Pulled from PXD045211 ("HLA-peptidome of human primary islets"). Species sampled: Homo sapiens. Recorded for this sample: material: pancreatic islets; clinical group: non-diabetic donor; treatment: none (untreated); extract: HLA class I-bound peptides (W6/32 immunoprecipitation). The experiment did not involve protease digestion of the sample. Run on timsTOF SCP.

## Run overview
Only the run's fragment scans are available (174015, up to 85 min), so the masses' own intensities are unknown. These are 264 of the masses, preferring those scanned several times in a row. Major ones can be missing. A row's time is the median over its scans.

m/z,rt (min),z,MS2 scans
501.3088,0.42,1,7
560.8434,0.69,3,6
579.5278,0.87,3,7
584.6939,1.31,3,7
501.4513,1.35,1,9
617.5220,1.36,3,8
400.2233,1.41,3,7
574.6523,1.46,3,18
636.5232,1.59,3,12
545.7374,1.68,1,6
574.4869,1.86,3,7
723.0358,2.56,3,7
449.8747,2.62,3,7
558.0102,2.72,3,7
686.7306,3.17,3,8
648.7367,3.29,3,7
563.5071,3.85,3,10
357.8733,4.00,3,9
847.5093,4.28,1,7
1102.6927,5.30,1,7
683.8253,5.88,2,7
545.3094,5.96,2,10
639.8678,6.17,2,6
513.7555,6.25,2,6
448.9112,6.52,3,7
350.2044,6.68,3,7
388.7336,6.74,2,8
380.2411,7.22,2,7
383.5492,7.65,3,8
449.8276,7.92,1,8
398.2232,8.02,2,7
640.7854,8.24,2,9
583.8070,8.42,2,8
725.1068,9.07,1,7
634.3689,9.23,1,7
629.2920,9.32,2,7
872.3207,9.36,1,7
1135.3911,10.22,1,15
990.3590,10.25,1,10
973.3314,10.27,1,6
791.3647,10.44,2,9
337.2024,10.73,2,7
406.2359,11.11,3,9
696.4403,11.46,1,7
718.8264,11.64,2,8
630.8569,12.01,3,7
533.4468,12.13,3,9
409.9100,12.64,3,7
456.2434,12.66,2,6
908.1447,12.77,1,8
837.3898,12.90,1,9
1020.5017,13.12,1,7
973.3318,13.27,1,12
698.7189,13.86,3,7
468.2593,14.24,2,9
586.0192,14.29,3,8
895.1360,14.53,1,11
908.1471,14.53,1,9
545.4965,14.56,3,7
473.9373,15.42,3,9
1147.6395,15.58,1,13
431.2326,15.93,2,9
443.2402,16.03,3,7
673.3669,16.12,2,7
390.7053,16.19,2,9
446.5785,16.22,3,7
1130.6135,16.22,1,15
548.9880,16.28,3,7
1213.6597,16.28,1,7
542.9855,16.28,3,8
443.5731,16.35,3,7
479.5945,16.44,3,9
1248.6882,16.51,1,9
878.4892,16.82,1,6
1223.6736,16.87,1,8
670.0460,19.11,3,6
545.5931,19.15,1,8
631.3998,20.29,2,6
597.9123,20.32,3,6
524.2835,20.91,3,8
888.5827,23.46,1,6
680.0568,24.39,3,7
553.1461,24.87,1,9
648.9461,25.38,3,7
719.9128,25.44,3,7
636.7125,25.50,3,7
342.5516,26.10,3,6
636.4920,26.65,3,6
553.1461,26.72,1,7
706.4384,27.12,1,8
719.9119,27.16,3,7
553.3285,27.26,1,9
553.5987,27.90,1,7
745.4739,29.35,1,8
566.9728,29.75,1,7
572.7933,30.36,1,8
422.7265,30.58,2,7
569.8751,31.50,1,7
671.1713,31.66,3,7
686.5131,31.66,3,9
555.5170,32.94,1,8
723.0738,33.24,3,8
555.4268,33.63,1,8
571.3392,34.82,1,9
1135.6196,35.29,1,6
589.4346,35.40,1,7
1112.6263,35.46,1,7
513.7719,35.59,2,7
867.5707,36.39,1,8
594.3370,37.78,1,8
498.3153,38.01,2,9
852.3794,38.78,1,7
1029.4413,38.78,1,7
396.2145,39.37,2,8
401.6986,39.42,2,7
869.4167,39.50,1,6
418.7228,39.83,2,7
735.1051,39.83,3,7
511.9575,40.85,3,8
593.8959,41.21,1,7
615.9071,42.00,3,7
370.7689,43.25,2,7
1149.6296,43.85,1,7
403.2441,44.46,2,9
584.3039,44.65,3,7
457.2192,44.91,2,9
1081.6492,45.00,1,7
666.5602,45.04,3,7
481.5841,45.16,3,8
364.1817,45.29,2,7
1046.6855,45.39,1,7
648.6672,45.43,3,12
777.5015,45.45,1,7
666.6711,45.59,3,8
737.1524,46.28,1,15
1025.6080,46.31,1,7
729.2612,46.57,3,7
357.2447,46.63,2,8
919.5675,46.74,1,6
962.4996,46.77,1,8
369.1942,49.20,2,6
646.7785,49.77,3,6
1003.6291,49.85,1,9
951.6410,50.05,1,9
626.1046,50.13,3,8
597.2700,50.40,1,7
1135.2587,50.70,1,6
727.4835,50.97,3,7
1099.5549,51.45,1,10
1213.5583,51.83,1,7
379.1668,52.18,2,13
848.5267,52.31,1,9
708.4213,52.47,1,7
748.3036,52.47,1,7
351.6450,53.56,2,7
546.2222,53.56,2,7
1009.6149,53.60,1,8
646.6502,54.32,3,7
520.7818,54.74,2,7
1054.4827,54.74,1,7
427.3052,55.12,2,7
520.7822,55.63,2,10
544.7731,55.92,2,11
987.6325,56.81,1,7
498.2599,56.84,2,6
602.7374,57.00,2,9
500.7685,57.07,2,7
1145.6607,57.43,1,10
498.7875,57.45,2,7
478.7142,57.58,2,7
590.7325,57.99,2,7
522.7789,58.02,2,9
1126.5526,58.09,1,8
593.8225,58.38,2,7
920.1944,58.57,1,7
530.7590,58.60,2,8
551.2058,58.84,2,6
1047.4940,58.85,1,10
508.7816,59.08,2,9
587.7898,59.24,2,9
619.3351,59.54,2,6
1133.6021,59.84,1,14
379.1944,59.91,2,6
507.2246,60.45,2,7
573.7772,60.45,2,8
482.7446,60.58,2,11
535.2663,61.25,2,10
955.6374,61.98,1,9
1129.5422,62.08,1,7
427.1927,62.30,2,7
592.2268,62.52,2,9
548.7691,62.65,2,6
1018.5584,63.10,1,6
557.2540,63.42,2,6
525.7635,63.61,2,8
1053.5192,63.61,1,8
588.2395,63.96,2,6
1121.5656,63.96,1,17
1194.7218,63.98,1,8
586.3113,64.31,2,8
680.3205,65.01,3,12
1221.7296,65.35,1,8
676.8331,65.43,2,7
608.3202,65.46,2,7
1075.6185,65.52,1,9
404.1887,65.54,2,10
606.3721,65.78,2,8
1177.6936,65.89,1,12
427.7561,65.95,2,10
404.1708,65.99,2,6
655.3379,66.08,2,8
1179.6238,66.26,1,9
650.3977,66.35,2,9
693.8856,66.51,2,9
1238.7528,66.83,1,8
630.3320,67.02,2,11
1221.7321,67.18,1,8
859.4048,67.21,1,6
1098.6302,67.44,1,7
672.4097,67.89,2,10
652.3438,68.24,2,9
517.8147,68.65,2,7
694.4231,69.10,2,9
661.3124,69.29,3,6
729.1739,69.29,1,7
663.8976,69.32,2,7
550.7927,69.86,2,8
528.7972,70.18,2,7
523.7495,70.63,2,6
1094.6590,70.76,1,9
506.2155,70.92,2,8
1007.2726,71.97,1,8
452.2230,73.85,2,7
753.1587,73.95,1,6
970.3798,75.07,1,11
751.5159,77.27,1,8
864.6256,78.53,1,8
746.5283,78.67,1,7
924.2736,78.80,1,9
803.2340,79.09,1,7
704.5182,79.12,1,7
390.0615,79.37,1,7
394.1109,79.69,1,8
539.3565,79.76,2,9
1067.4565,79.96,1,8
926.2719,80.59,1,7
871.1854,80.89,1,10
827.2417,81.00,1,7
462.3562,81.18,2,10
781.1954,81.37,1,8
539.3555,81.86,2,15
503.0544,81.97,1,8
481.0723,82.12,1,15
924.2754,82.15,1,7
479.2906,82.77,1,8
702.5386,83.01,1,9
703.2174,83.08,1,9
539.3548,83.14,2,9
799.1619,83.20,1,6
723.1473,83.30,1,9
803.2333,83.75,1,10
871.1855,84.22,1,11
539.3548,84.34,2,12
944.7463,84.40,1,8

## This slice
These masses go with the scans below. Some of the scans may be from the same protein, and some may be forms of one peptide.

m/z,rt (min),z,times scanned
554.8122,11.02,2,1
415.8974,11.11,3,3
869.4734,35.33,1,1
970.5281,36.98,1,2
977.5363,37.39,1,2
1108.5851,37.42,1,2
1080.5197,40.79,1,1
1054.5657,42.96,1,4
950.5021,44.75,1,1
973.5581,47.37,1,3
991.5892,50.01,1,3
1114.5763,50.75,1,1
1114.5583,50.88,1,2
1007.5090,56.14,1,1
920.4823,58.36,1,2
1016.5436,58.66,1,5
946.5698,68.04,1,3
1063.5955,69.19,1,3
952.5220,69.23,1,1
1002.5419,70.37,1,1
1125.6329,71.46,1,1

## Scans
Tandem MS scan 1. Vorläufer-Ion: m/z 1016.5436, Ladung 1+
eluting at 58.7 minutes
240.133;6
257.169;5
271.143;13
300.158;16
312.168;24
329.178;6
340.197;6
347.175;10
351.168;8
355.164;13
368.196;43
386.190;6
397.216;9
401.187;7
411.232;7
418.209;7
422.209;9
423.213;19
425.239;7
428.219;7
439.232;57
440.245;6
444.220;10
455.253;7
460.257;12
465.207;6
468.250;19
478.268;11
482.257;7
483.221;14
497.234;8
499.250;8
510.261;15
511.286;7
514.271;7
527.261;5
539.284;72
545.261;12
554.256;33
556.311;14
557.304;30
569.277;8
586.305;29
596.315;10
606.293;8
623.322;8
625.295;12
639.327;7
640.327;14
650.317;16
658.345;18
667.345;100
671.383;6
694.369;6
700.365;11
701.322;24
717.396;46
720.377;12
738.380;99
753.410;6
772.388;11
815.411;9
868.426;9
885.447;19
Peak labels: 478.27 (y(4)) | 717.40 (y(7) +PAA) | 300.16 (b(3) +ALD) | 468.25 (b(5) +PA) | 539.28 (b(6) +A) | 667.35 (b(7) +Q) | 738.38 (b(8) +A) | 885.45 (b(9) +F) | 460.26 (y(4)-H2O) | 700.37 (y(7)-NH3) | 650.32 (b(7)-NH3) | 720.38 (b(8)-H2O) | 868.43 (b(9)-NH3) | 440.25 (a(5)) | 511.29 (a(6)) | 240.13 (int. PAA) | 271.14 (int. AAQ) | 347.18 (int. QAF) | 355.16 (int. DPAA) | 368.20 (int. PAAQ) | 397.22 (int. LDPA) | 418.21 (int. AQAF) | 439.23 (int. PAAQA) | 586.31 (int. PAAQAF)
Assignment: ALDPAAQAFL
Conf.: very high

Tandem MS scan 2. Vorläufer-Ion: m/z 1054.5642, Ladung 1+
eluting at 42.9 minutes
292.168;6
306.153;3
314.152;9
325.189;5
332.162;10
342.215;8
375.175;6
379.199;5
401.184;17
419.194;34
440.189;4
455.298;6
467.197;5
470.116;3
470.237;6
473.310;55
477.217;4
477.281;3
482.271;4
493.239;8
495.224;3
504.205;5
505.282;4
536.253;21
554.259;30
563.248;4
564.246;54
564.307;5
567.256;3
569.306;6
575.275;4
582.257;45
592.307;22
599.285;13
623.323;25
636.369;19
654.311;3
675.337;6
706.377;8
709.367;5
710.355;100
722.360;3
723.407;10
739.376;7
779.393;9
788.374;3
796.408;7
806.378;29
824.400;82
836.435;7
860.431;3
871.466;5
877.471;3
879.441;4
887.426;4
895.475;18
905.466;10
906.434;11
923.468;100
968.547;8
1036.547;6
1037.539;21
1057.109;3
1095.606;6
Peak labels: 473.31 (y(4)) | 636.37 (y(5) +Y) | 723.41 (y(6) +S) | 332.16 (b(3) +SPF) | 419.19 (b(4) +S) | 582.26 (b(5) +Y) | 710.36 (b(6) +K) | 824.40 (b(7) +N) | 923.47 (b(8) +V) | 455.30 (y(4)-H2O) | 706.38 (y(6)-NH3) | 401.18 (b(4)-H2O) | 564.25 (b(5)-H2O) | 906.43 (b(8)-NH3) | 554.26 (a(5)) | 796.41 (a(7)) | 895.48 (a(8)) | 1036.55 (prec-H2O) | 1037.54 (prec-NH3) | 292.17 (int. YK) | 342.22 (int. KNV) | 379.20 (int. SYK) | 493.24 (int. SYKN) | 495.22 (int. PFSY) | 505.28 (int. YKNV) | 623.32 (int. PFSYK)
Assignment: SPFSYKNVL
Conf.: very high

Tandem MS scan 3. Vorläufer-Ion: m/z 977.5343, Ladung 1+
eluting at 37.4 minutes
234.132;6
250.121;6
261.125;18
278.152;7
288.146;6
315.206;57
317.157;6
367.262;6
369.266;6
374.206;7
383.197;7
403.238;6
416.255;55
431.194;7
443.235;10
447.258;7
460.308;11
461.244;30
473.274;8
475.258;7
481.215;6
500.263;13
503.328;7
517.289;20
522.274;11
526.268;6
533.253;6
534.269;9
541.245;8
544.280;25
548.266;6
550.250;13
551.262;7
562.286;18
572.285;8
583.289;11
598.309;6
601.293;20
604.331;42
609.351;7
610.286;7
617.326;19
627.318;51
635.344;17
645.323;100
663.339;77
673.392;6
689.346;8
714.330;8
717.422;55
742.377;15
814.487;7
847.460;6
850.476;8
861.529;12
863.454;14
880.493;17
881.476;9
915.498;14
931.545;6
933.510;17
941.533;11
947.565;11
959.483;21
Peak labels: 315.21 (y(3) +PAK) | 416.26 (y(4) +T) | 517.29 (y(5) +T) | 604.33 (y(6) +S) | 717.42 (y(7) +I) | 880.49 (y(8) +Y) | 261.13 (b(2) +PY) | 374.21 (b(3) +I) | 461.24 (b(4) +S) | 562.29 (b(5) +T) | 663.34 (b(6) +T) | 500.26 (y(5)-NH3) | 863.45 (y(8)-NH3) | 443.24 (b(4)-H2O) | 544.28 (b(5)-H2O) | 645.32 (b(6)-H2O) | 742.38 (b(7)-H2O) | 635.34 (a(6))
Assignment: PYISTTPAK
Conf.: very high

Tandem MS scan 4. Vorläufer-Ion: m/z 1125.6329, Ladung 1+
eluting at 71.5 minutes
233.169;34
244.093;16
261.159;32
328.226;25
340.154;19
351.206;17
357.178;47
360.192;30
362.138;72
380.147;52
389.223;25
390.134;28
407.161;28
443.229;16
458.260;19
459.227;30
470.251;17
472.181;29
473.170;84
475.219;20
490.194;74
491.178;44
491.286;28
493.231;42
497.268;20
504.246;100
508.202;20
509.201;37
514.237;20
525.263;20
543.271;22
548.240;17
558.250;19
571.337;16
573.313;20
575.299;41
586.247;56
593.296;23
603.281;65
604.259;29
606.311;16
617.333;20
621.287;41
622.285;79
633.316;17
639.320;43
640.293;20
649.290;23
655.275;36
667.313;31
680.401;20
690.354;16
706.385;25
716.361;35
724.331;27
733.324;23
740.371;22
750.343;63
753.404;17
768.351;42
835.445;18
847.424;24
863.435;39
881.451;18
Peak labels: 261.16 (b(2) +FL) | 389.22 (b(3) +Q) | 504.25 (b(4) +D) | 667.31 (b(5) +Y) | 768.35 (b(6) +T) | 881.45 (b(7) +L) | 847.42 (y(7)-H2O) | 649.29 (b(5)-H2O) | 750.34 (b(6)-H2O) | 863.44 (b(7)-H2O) | 233.17 (a(2)) | 639.32 (a(5)) | 740.37 (a(6)) | 328.23 (int. TLL) | 357.18 (int. LQD) | 362.14 (int. DYT-H2O) | 380.15 (int. DYT) | 407.16 (int. QDY) | 491.29 (int. YTLL) | 493.23 (int. DYTL) | 508.20 (int. QDYT)
Assignment: FLQDYTLLI
Conf.: high

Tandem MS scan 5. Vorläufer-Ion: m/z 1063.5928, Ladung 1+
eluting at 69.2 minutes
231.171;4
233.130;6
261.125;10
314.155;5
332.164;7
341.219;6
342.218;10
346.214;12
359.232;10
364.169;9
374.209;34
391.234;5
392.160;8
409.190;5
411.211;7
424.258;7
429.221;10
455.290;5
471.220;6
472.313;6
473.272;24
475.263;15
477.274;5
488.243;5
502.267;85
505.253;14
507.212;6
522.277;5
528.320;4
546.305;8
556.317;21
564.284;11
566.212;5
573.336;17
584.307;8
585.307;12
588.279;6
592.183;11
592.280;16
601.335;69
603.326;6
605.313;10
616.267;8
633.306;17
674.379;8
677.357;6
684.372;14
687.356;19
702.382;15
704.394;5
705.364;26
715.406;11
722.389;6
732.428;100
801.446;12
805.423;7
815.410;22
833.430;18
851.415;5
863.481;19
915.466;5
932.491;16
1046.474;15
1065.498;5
Peak labels: 231.17 (y(2) +VL) | 359.23 (y(3) +Q) | 472.31 (y(4) +L) | 732.43 (y(6) +PY) | 863.48 (y(7) +M) | 332.16 (b(3) +TVM) | 429.22 (b(4) +P) | 592.28 (b(5) +Y) | 705.36 (b(6) +L) | 833.43 (b(7) +Q) | 932.49 (b(8) +V) | 341.22 (y(3)-H2O) | 455.29 (y(4)-NH3) | 715.41 (y(6)-NH3) | 411.21 (b(4)-H2O) | 687.36 (b(6)-H2O) | 815.41 (b(7)-H2O) | 915.47 (b(8)-NH3) | 564.28 (a(5)) | 805.42 (a(7)) | 374.21 (int. PYL) | 392.16 (int. MPY) | 502.27 (int. PYLQ) | 505.25 (int. MPYL) | 601.34 (int. PYLQV)
Assignment: TVMPYLQVL
Conf.: very high

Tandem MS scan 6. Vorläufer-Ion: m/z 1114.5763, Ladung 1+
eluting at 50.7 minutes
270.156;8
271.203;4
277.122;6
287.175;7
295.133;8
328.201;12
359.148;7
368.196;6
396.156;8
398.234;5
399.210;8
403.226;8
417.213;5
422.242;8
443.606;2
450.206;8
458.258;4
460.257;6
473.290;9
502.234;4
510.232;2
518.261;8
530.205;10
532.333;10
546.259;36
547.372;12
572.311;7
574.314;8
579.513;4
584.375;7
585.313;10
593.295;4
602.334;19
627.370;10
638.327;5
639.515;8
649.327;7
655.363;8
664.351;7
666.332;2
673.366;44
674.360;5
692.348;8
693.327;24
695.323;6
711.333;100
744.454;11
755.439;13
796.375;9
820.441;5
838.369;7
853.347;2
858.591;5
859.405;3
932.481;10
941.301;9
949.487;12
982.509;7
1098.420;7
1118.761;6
Peak labels: 295.13 (y(2) +EF) | 711.33 (y(6)) | 602.33 (b(5)) | 673.37 (b(6) +A) | 820.44 (b(7) +F) | 949.49 (b(8) +E) | 277.12 (y(2)-H2O) | 693.33 (y(6)-H2O) | 585.31 (b(5)-NH3) | 655.36 (b(6)-H2O) | 932.48 (b(8)-NH3) | 417.21 (int. FPTA) | 546.26 (int. PTAFE) | 674.36 (b(6) isotope)
Assignment: KQFPTAFEF
Conf.: very high

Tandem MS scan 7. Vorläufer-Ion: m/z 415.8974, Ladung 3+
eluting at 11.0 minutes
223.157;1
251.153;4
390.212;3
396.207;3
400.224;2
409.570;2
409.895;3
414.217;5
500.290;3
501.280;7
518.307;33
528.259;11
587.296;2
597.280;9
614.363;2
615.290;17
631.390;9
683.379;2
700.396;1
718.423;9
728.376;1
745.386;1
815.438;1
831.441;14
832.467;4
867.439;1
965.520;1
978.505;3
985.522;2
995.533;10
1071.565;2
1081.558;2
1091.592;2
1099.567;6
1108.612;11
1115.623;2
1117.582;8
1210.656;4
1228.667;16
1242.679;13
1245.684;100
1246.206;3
Peak labels: 518.31 (y(4)) | 631.39 (y(5) +L) | 718.42 (y(6) +S) | 832.47 (y(7) +N) | 995.53 (y(8) +Y) | 1108.61 (y(9) +L) | 251.15 (b(2) +HL) | 414.22 (b(3) +Y) | 528.26 (b(4) +N) | 615.29 (b(5) +S) | 728.38 (b(6) +L) | 985.52 (b(8) +TR) | 1099.57 (b(9) +N) | 500.29 (y(4)-H2O) | 501.28 (y(4)-NH3) | 614.36 (y(5)-NH3) | 815.44 (y(7)-NH3) | 978.51 (y(8)-NH3) | 1091.59 (y(9)-NH3) | 396.21 (b(3)-H2O) | 597.28 (b(5)-H2O) | 1081.56 (b(9)-H2O) | 223.16 (a(2)) | 587.30 (a(5)) | 1071.57 (a(9)) | 409.90 (prec-H2O+++) | 1245.68 (prec)
Assignment: HLYNSLTRNK
Conf.: very high

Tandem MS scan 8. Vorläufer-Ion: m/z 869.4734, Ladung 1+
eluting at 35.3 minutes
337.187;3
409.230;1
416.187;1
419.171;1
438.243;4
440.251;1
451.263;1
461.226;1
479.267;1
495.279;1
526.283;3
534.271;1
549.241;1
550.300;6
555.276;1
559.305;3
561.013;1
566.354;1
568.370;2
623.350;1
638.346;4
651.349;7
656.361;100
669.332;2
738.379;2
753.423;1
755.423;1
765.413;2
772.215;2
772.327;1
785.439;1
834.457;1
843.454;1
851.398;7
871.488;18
Peak labels: 559.31 (y(6)) | 656.36 (y(7) +P) | 755.42 (y(8) +V) | 479.27 (b(5)) | 550.30 (b(6) +A) | 651.35 (b(7) +T) | 738.38 (b(8) +S) | 638.35 (y(7)-H2O) | 451.26 (a(5)) | 623.35 (a(7)) | 337.19 (int. PPAA)
Assignment: NVPPAATSL
Conf.: very high

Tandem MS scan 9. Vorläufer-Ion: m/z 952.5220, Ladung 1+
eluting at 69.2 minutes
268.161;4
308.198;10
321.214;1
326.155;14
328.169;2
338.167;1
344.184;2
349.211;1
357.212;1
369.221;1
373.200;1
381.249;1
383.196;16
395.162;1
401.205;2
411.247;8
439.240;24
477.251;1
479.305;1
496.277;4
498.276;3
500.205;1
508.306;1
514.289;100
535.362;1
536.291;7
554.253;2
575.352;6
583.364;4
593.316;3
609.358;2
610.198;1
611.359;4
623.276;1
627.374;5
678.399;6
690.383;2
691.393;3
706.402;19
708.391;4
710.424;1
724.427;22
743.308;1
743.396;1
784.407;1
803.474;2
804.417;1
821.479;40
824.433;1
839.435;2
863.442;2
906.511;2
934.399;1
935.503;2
Peak labels: 514.29 (y(5)) | 627.37 (y(6) +L) | 724.43 (y(7) +P) | 821.48 (y(8) +P) | 326.16 (b(3) +MPP) | 439.24 (b(4) +L) | 536.29 (b(5) +P) | 593.32 (b(6) +G) | 706.40 (b(7) +L) | 496.28 (y(5)-H2O) | 609.36 (y(6)-H2O) | 803.47 (y(8)-H2O) | 411.25 (a(4)) | 678.40 (a(7)) | 935.50 (prec-NH3) | 308.20 (int. PPL) | 381.25 (int. LPGL) | 383.20 (int. PGLD) | 575.35 (int. PPLPGL)
Assignment: MPPLPGLDL
Conf.: very high

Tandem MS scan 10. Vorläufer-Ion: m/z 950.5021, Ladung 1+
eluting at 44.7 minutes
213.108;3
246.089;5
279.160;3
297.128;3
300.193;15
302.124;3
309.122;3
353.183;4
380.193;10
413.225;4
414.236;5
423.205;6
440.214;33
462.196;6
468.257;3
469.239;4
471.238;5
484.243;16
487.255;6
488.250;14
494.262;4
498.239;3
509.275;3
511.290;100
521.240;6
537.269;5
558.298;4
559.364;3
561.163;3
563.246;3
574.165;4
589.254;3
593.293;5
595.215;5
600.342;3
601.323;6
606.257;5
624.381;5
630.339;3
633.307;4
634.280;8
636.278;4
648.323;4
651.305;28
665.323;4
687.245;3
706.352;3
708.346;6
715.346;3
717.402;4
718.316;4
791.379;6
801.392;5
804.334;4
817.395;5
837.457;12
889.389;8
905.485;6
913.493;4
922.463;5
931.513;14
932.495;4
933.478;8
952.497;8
Peak labels: 300.19 (y(3) +PAL) | 414.24 (y(4) +N) | 511.29 (y(5) +P) | 440.21 (b(4)) | 537.27 (b(5) +P) | 494.26 (y(5)-NH3) | 633.31 (b(6)-H2O) | 634.28 (b(6)-NH3) | 801.39 (b(8)-H2O) | 509.28 (a(5)) | 932.50 (prec-H2O) | 933.48 (prec-NH3) | 380.19 (int. PNPA)
Assignment: NPDIPNPAL
Conf.: very high

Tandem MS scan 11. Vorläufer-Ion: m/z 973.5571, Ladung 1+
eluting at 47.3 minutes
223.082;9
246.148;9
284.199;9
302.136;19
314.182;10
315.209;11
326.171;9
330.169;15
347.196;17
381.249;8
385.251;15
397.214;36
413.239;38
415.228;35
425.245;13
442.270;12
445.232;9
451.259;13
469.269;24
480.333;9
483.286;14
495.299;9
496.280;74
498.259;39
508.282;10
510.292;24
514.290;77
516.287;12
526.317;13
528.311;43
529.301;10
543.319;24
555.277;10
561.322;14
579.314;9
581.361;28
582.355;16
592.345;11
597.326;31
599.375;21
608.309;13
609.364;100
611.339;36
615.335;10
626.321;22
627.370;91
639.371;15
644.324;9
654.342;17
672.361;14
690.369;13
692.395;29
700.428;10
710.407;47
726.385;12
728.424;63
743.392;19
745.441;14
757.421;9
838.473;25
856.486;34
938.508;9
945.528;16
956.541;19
Peak labels: 246.15 (y(2) +QV) | 347.20 (y(3) +T) | 561.32 (y(5) +TL) | 690.37 (y(6) +E) | 284.20 (b(3) +VLA) | 413.24 (b(4) +E) | 514.29 (b(5) +T) | 627.37 (b(6) +L) | 728.42 (b(7) +T) | 856.49 (b(8) +Q) | 442.27 (y(4)-H2O) | 543.32 (y(5)-H2O) | 672.36 (y(6)-H2O) | 743.39 (y(7)-H2O) | 496.28 (b(5)-H2O) | 609.36 (b(6)-H2O) | 710.41 (b(7)-H2O) | 838.47 (b(8)-H2O) | 385.25 (a(4)) | 599.38 (a(6)) | 700.43 (a(7)) | 956.54 (prec-NH3) | 302.14 (int. AET) | 415.23 (int. LAET) | 445.23 (int. ETLT)
Assignment: VLAETLTQV
Conf.: high

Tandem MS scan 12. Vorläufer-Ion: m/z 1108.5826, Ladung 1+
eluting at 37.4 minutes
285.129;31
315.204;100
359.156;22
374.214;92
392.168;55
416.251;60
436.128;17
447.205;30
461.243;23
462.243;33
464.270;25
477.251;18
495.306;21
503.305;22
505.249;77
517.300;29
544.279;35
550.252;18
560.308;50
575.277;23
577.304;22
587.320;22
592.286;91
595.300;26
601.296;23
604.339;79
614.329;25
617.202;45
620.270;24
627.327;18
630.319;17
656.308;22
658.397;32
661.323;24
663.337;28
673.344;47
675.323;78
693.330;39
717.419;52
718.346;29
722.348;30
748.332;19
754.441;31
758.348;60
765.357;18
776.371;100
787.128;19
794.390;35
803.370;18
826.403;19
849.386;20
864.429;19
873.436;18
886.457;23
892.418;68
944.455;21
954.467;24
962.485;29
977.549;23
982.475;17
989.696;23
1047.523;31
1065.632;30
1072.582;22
Against scan 3, this peptide measures about 131.05 Da heavier. Recurring here: scan 3's y(3), y(4), y(5), y(6) and y(7). Shifted by that mass: scan 3's b(2) to 392.17 (b(3) here), b(3) to 505.25 (b(4) here), b(4) to 592.29 (b(5) here), b(5) to 693.33 (b(6) here), b(6) to 794.39 (b(7) here).
Peak labels: 315.20 (y(3) +PAK) | 416.25 (y(4) +T) | 517.30 (y(5) +T) | 604.34 (y(6) +S) | 717.42 (y(7) +I) | 977.55 (y(9) +PY) | 392.17 (b(3) +MPY) | 505.25 (b(4) +I) | 592.29 (b(5) +S) | 693.33 (b(6) +T) | 794.39 (b(7) +T) | 962.49 (b(9) +PA) | 587.32 (y(6)-NH3) | 675.32 (b(6)-H2O) | 776.37 (b(7)-H2O) | 873.44 (b(8)-H2O) | 944.46 (b(9)-H2O) | 477.25 (a(4)) | 374.21 (int. PYI) | 461.24 (int. PYIS) | 663.34 (int. PYISTT)
Assignment: MPYISTTPAK
Conf.: very high

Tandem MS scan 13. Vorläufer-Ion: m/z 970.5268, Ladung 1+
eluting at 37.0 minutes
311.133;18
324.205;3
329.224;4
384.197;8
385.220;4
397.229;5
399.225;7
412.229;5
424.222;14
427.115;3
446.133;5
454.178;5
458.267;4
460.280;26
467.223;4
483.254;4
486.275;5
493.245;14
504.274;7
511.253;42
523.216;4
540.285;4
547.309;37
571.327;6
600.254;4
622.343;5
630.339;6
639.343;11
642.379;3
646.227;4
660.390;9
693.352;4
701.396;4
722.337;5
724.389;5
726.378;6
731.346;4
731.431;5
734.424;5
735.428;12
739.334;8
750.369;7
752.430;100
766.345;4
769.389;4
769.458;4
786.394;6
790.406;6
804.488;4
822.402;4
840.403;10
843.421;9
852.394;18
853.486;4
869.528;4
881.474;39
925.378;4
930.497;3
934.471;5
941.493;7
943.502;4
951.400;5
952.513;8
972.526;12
Peak labels: 460.28 (y(4)) | 547.31 (y(5) +S) | 660.39 (y(6) +I) | 731.43 (y(7) +A) | 311.13 (b(3) +[Gln->pyro-Glu]-QQA) | 424.22 (b(4) +I) | 511.25 (b(5) +S) | 639.34 (b(6) +K) | 752.43 (b(7) +L) | 881.47 (b(8) +E) | 642.38 (y(6)-H2O) | 493.25 (b(5)-H2O) | 734.42 (b(7)-H2O) | 483.25 (a(5)) | 853.49 (a(8)) | 952.51 (prec-H2O) | 329.22 (int. ISK) | 458.27 (int. SKLE)
Assignment: [Gln->pyro-Glu]-QQAISKLEA
Conf.: very high

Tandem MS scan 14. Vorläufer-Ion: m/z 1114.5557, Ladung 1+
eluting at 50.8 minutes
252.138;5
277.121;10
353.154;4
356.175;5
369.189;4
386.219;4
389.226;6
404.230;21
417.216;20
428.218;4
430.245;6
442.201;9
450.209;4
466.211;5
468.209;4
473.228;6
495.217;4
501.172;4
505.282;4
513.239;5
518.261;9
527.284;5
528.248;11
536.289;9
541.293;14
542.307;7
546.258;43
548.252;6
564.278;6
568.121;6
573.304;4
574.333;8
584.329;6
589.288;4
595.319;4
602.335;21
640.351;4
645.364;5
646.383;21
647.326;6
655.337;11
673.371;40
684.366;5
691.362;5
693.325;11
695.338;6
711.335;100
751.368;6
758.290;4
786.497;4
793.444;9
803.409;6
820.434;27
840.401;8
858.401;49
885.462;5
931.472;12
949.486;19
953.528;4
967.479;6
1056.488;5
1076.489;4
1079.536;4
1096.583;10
Same precursor as scan 6 and at about the same time. Shared peaks include that scan's b(5), b(6), b(7), b(8) and y(6).
Peak labels: 442.20 (y(3) +FEF) | 513.24 (y(4) +A) | 711.34 (y(6) +PT) | 858.40 (y(7) +F) | 404.23 (b(3) +KQF) | 602.34 (b(5) +PT) | 673.37 (b(6) +A) | 820.43 (b(7) +F) | 949.49 (b(8) +E) | 277.12 (y(2)-H2O) | 495.22 (y(4)-H2O) | 693.33 (y(6)-H2O) | 840.40 (y(7)-H2O) | 584.33 (b(5)-H2O) | 803.41 (b(7)-NH3) | 931.47 (b(8)-H2O) | 574.33 (a(5)) | 417.22 (int. FPTA) | 546.26 (int. PTAFE)
Assignment: KQFPTAFEF
Conf.: very high

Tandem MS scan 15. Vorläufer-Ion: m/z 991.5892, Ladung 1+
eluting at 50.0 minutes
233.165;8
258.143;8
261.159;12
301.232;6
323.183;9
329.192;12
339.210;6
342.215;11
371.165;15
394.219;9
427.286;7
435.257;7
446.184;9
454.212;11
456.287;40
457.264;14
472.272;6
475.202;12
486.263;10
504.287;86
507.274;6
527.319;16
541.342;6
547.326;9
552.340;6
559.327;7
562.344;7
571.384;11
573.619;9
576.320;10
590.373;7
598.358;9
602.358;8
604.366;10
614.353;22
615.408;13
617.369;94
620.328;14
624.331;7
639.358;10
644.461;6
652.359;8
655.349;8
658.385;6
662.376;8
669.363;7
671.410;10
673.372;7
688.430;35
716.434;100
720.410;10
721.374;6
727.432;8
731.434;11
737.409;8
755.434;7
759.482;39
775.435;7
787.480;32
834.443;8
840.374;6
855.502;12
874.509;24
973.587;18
Peak labels: 731.43 (y(7)) | 261.16 (b(2) +FL) | 504.29 (b(4) +KD) | 617.37 (b(5) +L) | 716.43 (b(6) +V) | 787.48 (b(7) +A) | 874.51 (b(8) +S) | 258.14 (y(3)-H2O) | 486.26 (b(4)-H2O) | 233.17 (a(2)) | 759.48 (a(7)) | 973.59 (prec-H2O) | 456.29 (int. KDLV)
Assignment: FLKDLVASV
Conf.: very high

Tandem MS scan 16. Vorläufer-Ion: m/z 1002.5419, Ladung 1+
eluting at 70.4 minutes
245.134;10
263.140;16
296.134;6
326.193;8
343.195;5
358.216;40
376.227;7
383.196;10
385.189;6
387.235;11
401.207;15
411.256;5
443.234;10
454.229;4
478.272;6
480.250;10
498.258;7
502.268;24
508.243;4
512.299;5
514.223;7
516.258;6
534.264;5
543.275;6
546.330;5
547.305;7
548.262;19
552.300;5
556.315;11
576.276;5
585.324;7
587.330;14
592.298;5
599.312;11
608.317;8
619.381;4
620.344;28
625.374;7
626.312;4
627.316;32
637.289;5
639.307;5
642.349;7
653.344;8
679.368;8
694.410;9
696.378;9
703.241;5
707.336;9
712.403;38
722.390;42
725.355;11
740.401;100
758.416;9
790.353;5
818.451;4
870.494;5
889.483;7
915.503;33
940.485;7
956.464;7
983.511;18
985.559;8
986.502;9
Peak labels: 263.14 (y(2) +PF) | 376.23 (y(3) +L) | 620.34 (y(5) +PF) | 818.45 (y(7) +PT) | 915.50 (y(8) +P) | 383.20 (b(4)) | 480.25 (b(5) +P) | 627.32 (b(6) +F) | 740.40 (b(7) +L) | 245.13 (y(2)-H2O) | 358.22 (y(3)-H2O) | 722.39 (b(7)-H2O) | 712.40 (a(7)) | 443.23 (int. PTPF) | 556.32 (int. PTPFL)
Assignment: SPPTPFLPF
Conf.: very high

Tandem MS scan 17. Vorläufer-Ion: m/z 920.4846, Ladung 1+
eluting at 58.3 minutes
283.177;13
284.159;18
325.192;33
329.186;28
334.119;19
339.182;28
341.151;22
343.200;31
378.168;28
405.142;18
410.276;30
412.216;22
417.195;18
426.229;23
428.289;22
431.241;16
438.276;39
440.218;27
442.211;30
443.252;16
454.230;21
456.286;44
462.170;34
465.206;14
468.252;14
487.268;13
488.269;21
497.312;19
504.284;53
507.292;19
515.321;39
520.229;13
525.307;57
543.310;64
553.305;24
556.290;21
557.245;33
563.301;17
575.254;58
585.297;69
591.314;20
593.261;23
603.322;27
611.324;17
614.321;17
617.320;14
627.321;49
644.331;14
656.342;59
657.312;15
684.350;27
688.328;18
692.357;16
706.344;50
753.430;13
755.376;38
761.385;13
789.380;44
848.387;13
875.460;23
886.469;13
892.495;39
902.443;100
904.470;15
Peak labels: 378.17 (y(3) +MDI) | 465.21 (y(4) +S) | 593.26 (y(6) +GA) | 706.34 (y(7) +L) | 456.29 (b(5)) | 543.31 (b(6) +S) | 789.38 (b(8) +MD) | 575.25 (y(6)-H2O) | 688.33 (y(7)-H2O) | 438.28 (b(5)-H2O) | 525.31 (b(6)-H2O) | 656.34 (b(7)-H2O) | 428.29 (a(5)) | 515.32 (a(6)) | 761.39 (a(8)) | 329.19 (int. LGAS) | 405.14 (int. ASMD)
Assignment: TLLGASMDI
Conf.: very high

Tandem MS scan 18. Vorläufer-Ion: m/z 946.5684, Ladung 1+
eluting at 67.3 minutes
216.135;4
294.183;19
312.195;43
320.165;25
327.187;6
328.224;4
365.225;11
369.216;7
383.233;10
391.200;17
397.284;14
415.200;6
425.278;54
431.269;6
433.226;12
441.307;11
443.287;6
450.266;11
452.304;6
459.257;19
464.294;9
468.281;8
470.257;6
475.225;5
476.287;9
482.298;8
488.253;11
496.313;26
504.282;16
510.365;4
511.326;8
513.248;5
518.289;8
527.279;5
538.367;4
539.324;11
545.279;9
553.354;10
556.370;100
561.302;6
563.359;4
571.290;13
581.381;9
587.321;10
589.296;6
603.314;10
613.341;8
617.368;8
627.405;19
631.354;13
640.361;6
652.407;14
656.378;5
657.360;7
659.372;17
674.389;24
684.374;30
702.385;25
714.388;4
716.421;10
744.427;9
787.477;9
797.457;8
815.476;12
Peak labels: 556.37 (y(5)) | 627.41 (y(6) +A) | 320.17 (b(3) +GVY) | 391.20 (b(4) +A) | 488.25 (b(5) +P) | 589.30 (b(6) +T) | 702.39 (b(7) +L) | 815.48 (b(8) +L) | 441.31 (y(4)-H2O) | 538.37 (y(5)-H2O) | 470.26 (b(5)-H2O) | 571.29 (b(6)-H2O) | 684.37 (b(7)-H2O) | 797.46 (b(8)-H2O) | 561.30 (a(6)) | 674.39 (a(7)) | 787.48 (a(8)) | 294.18 (int. PTL-H2O) | 312.20 (int. PTL) | 328.22 (int. TLL) | 383.23 (int. APTL) | 425.28 (int. PTLL)
Assignment: GVYAPTLLI
Conf.: high

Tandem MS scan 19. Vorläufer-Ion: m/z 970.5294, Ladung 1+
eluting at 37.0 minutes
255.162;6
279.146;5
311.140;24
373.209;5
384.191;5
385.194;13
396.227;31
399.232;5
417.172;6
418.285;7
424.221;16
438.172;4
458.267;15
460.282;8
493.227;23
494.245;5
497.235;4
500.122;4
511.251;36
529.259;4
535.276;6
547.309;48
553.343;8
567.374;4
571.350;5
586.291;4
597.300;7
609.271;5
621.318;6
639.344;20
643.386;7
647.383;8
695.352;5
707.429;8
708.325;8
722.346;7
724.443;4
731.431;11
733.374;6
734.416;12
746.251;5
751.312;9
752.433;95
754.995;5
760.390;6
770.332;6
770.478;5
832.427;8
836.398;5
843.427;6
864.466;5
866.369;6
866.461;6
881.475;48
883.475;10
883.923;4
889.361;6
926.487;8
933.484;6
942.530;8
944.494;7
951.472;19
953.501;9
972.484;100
The same precursor as scan 13 and at about the same time. Recurring here: scan 13's b(4), b(5), b(6), b(7), b(8), y(4), y(5) and y(7).
Peak labels: 460.28 (y(4)) | 547.31 (y(5) +S) | 731.43 (y(7) +AI) | 311.14 (b(3) +[Gln->pyro-Glu]-QQA) | 424.22 (b(4) +I) | 511.25 (b(5) +S) | 639.34 (b(6) +K) | 752.43 (b(7) +L) | 881.48 (b(8) +E) | 734.42 (b(7)-H2O) | 396.23 (a(4)) | 724.44 (a(7)) | 953.50 (prec-NH3) | 458.27 (int. SKLE)
Assignment: [Gln->pyro-Glu]-QQAISKLEA
Conf.: very high

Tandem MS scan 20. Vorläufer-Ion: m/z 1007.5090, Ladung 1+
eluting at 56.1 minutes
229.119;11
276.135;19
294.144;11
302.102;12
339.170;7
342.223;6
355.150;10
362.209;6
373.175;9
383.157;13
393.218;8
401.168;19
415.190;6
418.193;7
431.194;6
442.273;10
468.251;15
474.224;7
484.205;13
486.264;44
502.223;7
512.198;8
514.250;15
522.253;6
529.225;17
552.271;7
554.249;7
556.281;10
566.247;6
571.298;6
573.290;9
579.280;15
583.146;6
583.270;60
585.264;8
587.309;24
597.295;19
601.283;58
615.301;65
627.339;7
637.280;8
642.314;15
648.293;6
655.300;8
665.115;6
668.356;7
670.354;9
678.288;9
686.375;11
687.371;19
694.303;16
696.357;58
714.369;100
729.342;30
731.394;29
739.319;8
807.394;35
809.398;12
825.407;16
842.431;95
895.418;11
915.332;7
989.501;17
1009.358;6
Peak labels: 294.14 (y(2) +QF) | 393.22 (y(3) +V) | 522.25 (y(4) +E) | 637.28 (y(5) +D) | 694.30 (y(6) +G) | 807.39 (y(7) +I) | 486.26 (b(5)) | 615.30 (b(6) +E) | 714.37 (b(7) +V) | 842.43 (b(8) +Q) | 276.14 (y(2)-H2O) | 468.25 (b(5)-H2O) | 597.30 (b(6)-H2O) | 696.36 (b(7)-H2O) | 825.41 (b(8)-NH3) | 587.31 (a(6)) | 686.38 (a(7)) | 989.50 (prec-H2O) | 229.12 (int. EV) | 302.10 (int. GDE) | 373.18 (int. SIGD) | 401.17 (int. GDEV) | 415.19 (int. IGDE)
Assignment: ISIGDEVQF
Conf.: very high

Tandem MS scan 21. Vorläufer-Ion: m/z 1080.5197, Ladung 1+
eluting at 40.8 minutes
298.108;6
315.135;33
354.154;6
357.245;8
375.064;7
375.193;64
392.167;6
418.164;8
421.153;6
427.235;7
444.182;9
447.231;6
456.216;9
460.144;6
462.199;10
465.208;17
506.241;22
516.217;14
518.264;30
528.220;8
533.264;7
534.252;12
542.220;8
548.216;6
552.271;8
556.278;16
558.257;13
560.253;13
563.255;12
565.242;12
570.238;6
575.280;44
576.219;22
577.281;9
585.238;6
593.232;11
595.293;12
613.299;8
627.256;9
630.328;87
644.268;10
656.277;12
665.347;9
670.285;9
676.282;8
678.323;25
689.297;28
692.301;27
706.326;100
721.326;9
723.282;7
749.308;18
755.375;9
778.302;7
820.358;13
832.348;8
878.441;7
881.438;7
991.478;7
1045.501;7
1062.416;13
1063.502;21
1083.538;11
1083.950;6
Peak labels: 375.19 (y(4)) | 506.24 (y(5) +M) | 563.26 (y(6) +G) | 692.30 (y(7) +E) | 820.36 (y(8) +Q) | 518.26 (b(4)) | 575.28 (b(5) +G) | 706.33 (b(6) +M) | 991.48 (b(9) +PTS) | 558.26 (b(5)-NH3) | 689.30 (b(6)-NH3) | 1063.50 (prec-NH3) | 315.14 (int. QEG)
Assignment: FLQEGMPTSA
Conf.: high

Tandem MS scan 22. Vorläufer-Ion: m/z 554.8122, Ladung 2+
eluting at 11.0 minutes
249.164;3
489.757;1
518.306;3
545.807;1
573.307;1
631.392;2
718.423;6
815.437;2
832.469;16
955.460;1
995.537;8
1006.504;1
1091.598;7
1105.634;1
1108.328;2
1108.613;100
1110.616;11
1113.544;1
Relative to scan 7, the neutral mass is about 137.06 Da lighter. Recurring here: scan 7's y(4), y(5), y(6), y(7) and y(8).
Peak labels: 518.31 (y(4)) | 631.39 (y(5) +L) | 718.42 (y(6) +S) | 832.47 (y(7) +N) | 995.54 (y(8) +Y) | 815.44 (y(7)-NH3) | 489.76 (y(8)-NH3++) | 573.31 (b(5)-H2O) | 249.16 (a(2)) | 545.81 (prec-H2O++) | 1108.61 (prec)
Assignment: LYNSLTRNK
Conf.: very high

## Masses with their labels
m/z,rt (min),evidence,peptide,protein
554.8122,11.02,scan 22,LYNSLTRNK,CARS1
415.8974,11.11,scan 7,HLYNSLTRNK,CARS1
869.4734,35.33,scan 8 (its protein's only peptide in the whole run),NVPPAATSL,DBN1 (rests on one peptide)
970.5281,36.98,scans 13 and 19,[Gln->pyro-Glu]-QQAISKLEA,EEF1D
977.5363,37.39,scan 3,PYISTTPAK,ITGB1
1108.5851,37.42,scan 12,MPYISTTPAK,ITGB1
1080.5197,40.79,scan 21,FLQEGMPTSA,ITGB1
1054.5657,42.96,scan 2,SPFSYKNVL,ITGB1
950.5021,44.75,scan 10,NPDIPNPAL,SMARCA1
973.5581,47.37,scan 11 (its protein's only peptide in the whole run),VLAETLTQV,CREBBP (rests on one peptide)
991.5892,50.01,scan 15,FLKDLVASV,DRAP1
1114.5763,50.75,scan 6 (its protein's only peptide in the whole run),KQFPTAFEF,MTM1 (rests on one peptide)
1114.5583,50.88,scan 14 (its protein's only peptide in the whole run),KQFPTAFEF,MTM1 (rests on one peptide)
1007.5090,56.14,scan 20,ISIGDEVQF,ITGB1
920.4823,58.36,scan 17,TLLGASMDI,CARS1
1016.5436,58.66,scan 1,ALDPAAQAFL,PPP1R15B
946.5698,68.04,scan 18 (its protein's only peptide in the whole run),GVYAPTLLI,GLRB (rests on one peptide)
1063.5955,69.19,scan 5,TVMPYLQVL,CARS1
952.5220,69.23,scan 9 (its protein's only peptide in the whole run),MPPLPGLDL,RFX5 (rests on one peptide)
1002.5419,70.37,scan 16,SPPTPFLPF,DRAP1
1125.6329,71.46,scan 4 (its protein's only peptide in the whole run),FLQDYTLLI,UBA2 (rests on one peptide)

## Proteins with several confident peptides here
- Scans 2, 3, 12, 20 and 21: 5 peptides of Integrin beta-1 (ITGB1, P05556). These scans cover residues 53-62, 193-202, 215-223 and 418-426 of its 798 residues.
- Scans 5, 7, 17 and 22: 4 peptides of Cysteine--tRNA ligase, cytoplasmic (CARS1, P49589). These scans cover residues 30-39, 354-362 and 583-591 of its 748 residues.
- Scans 15 and 16: 2 peptides of Dr1-associated corepressor (DRAP1, Q14919). These scans cover residues 82-90 and 171-179 of its 205 residues.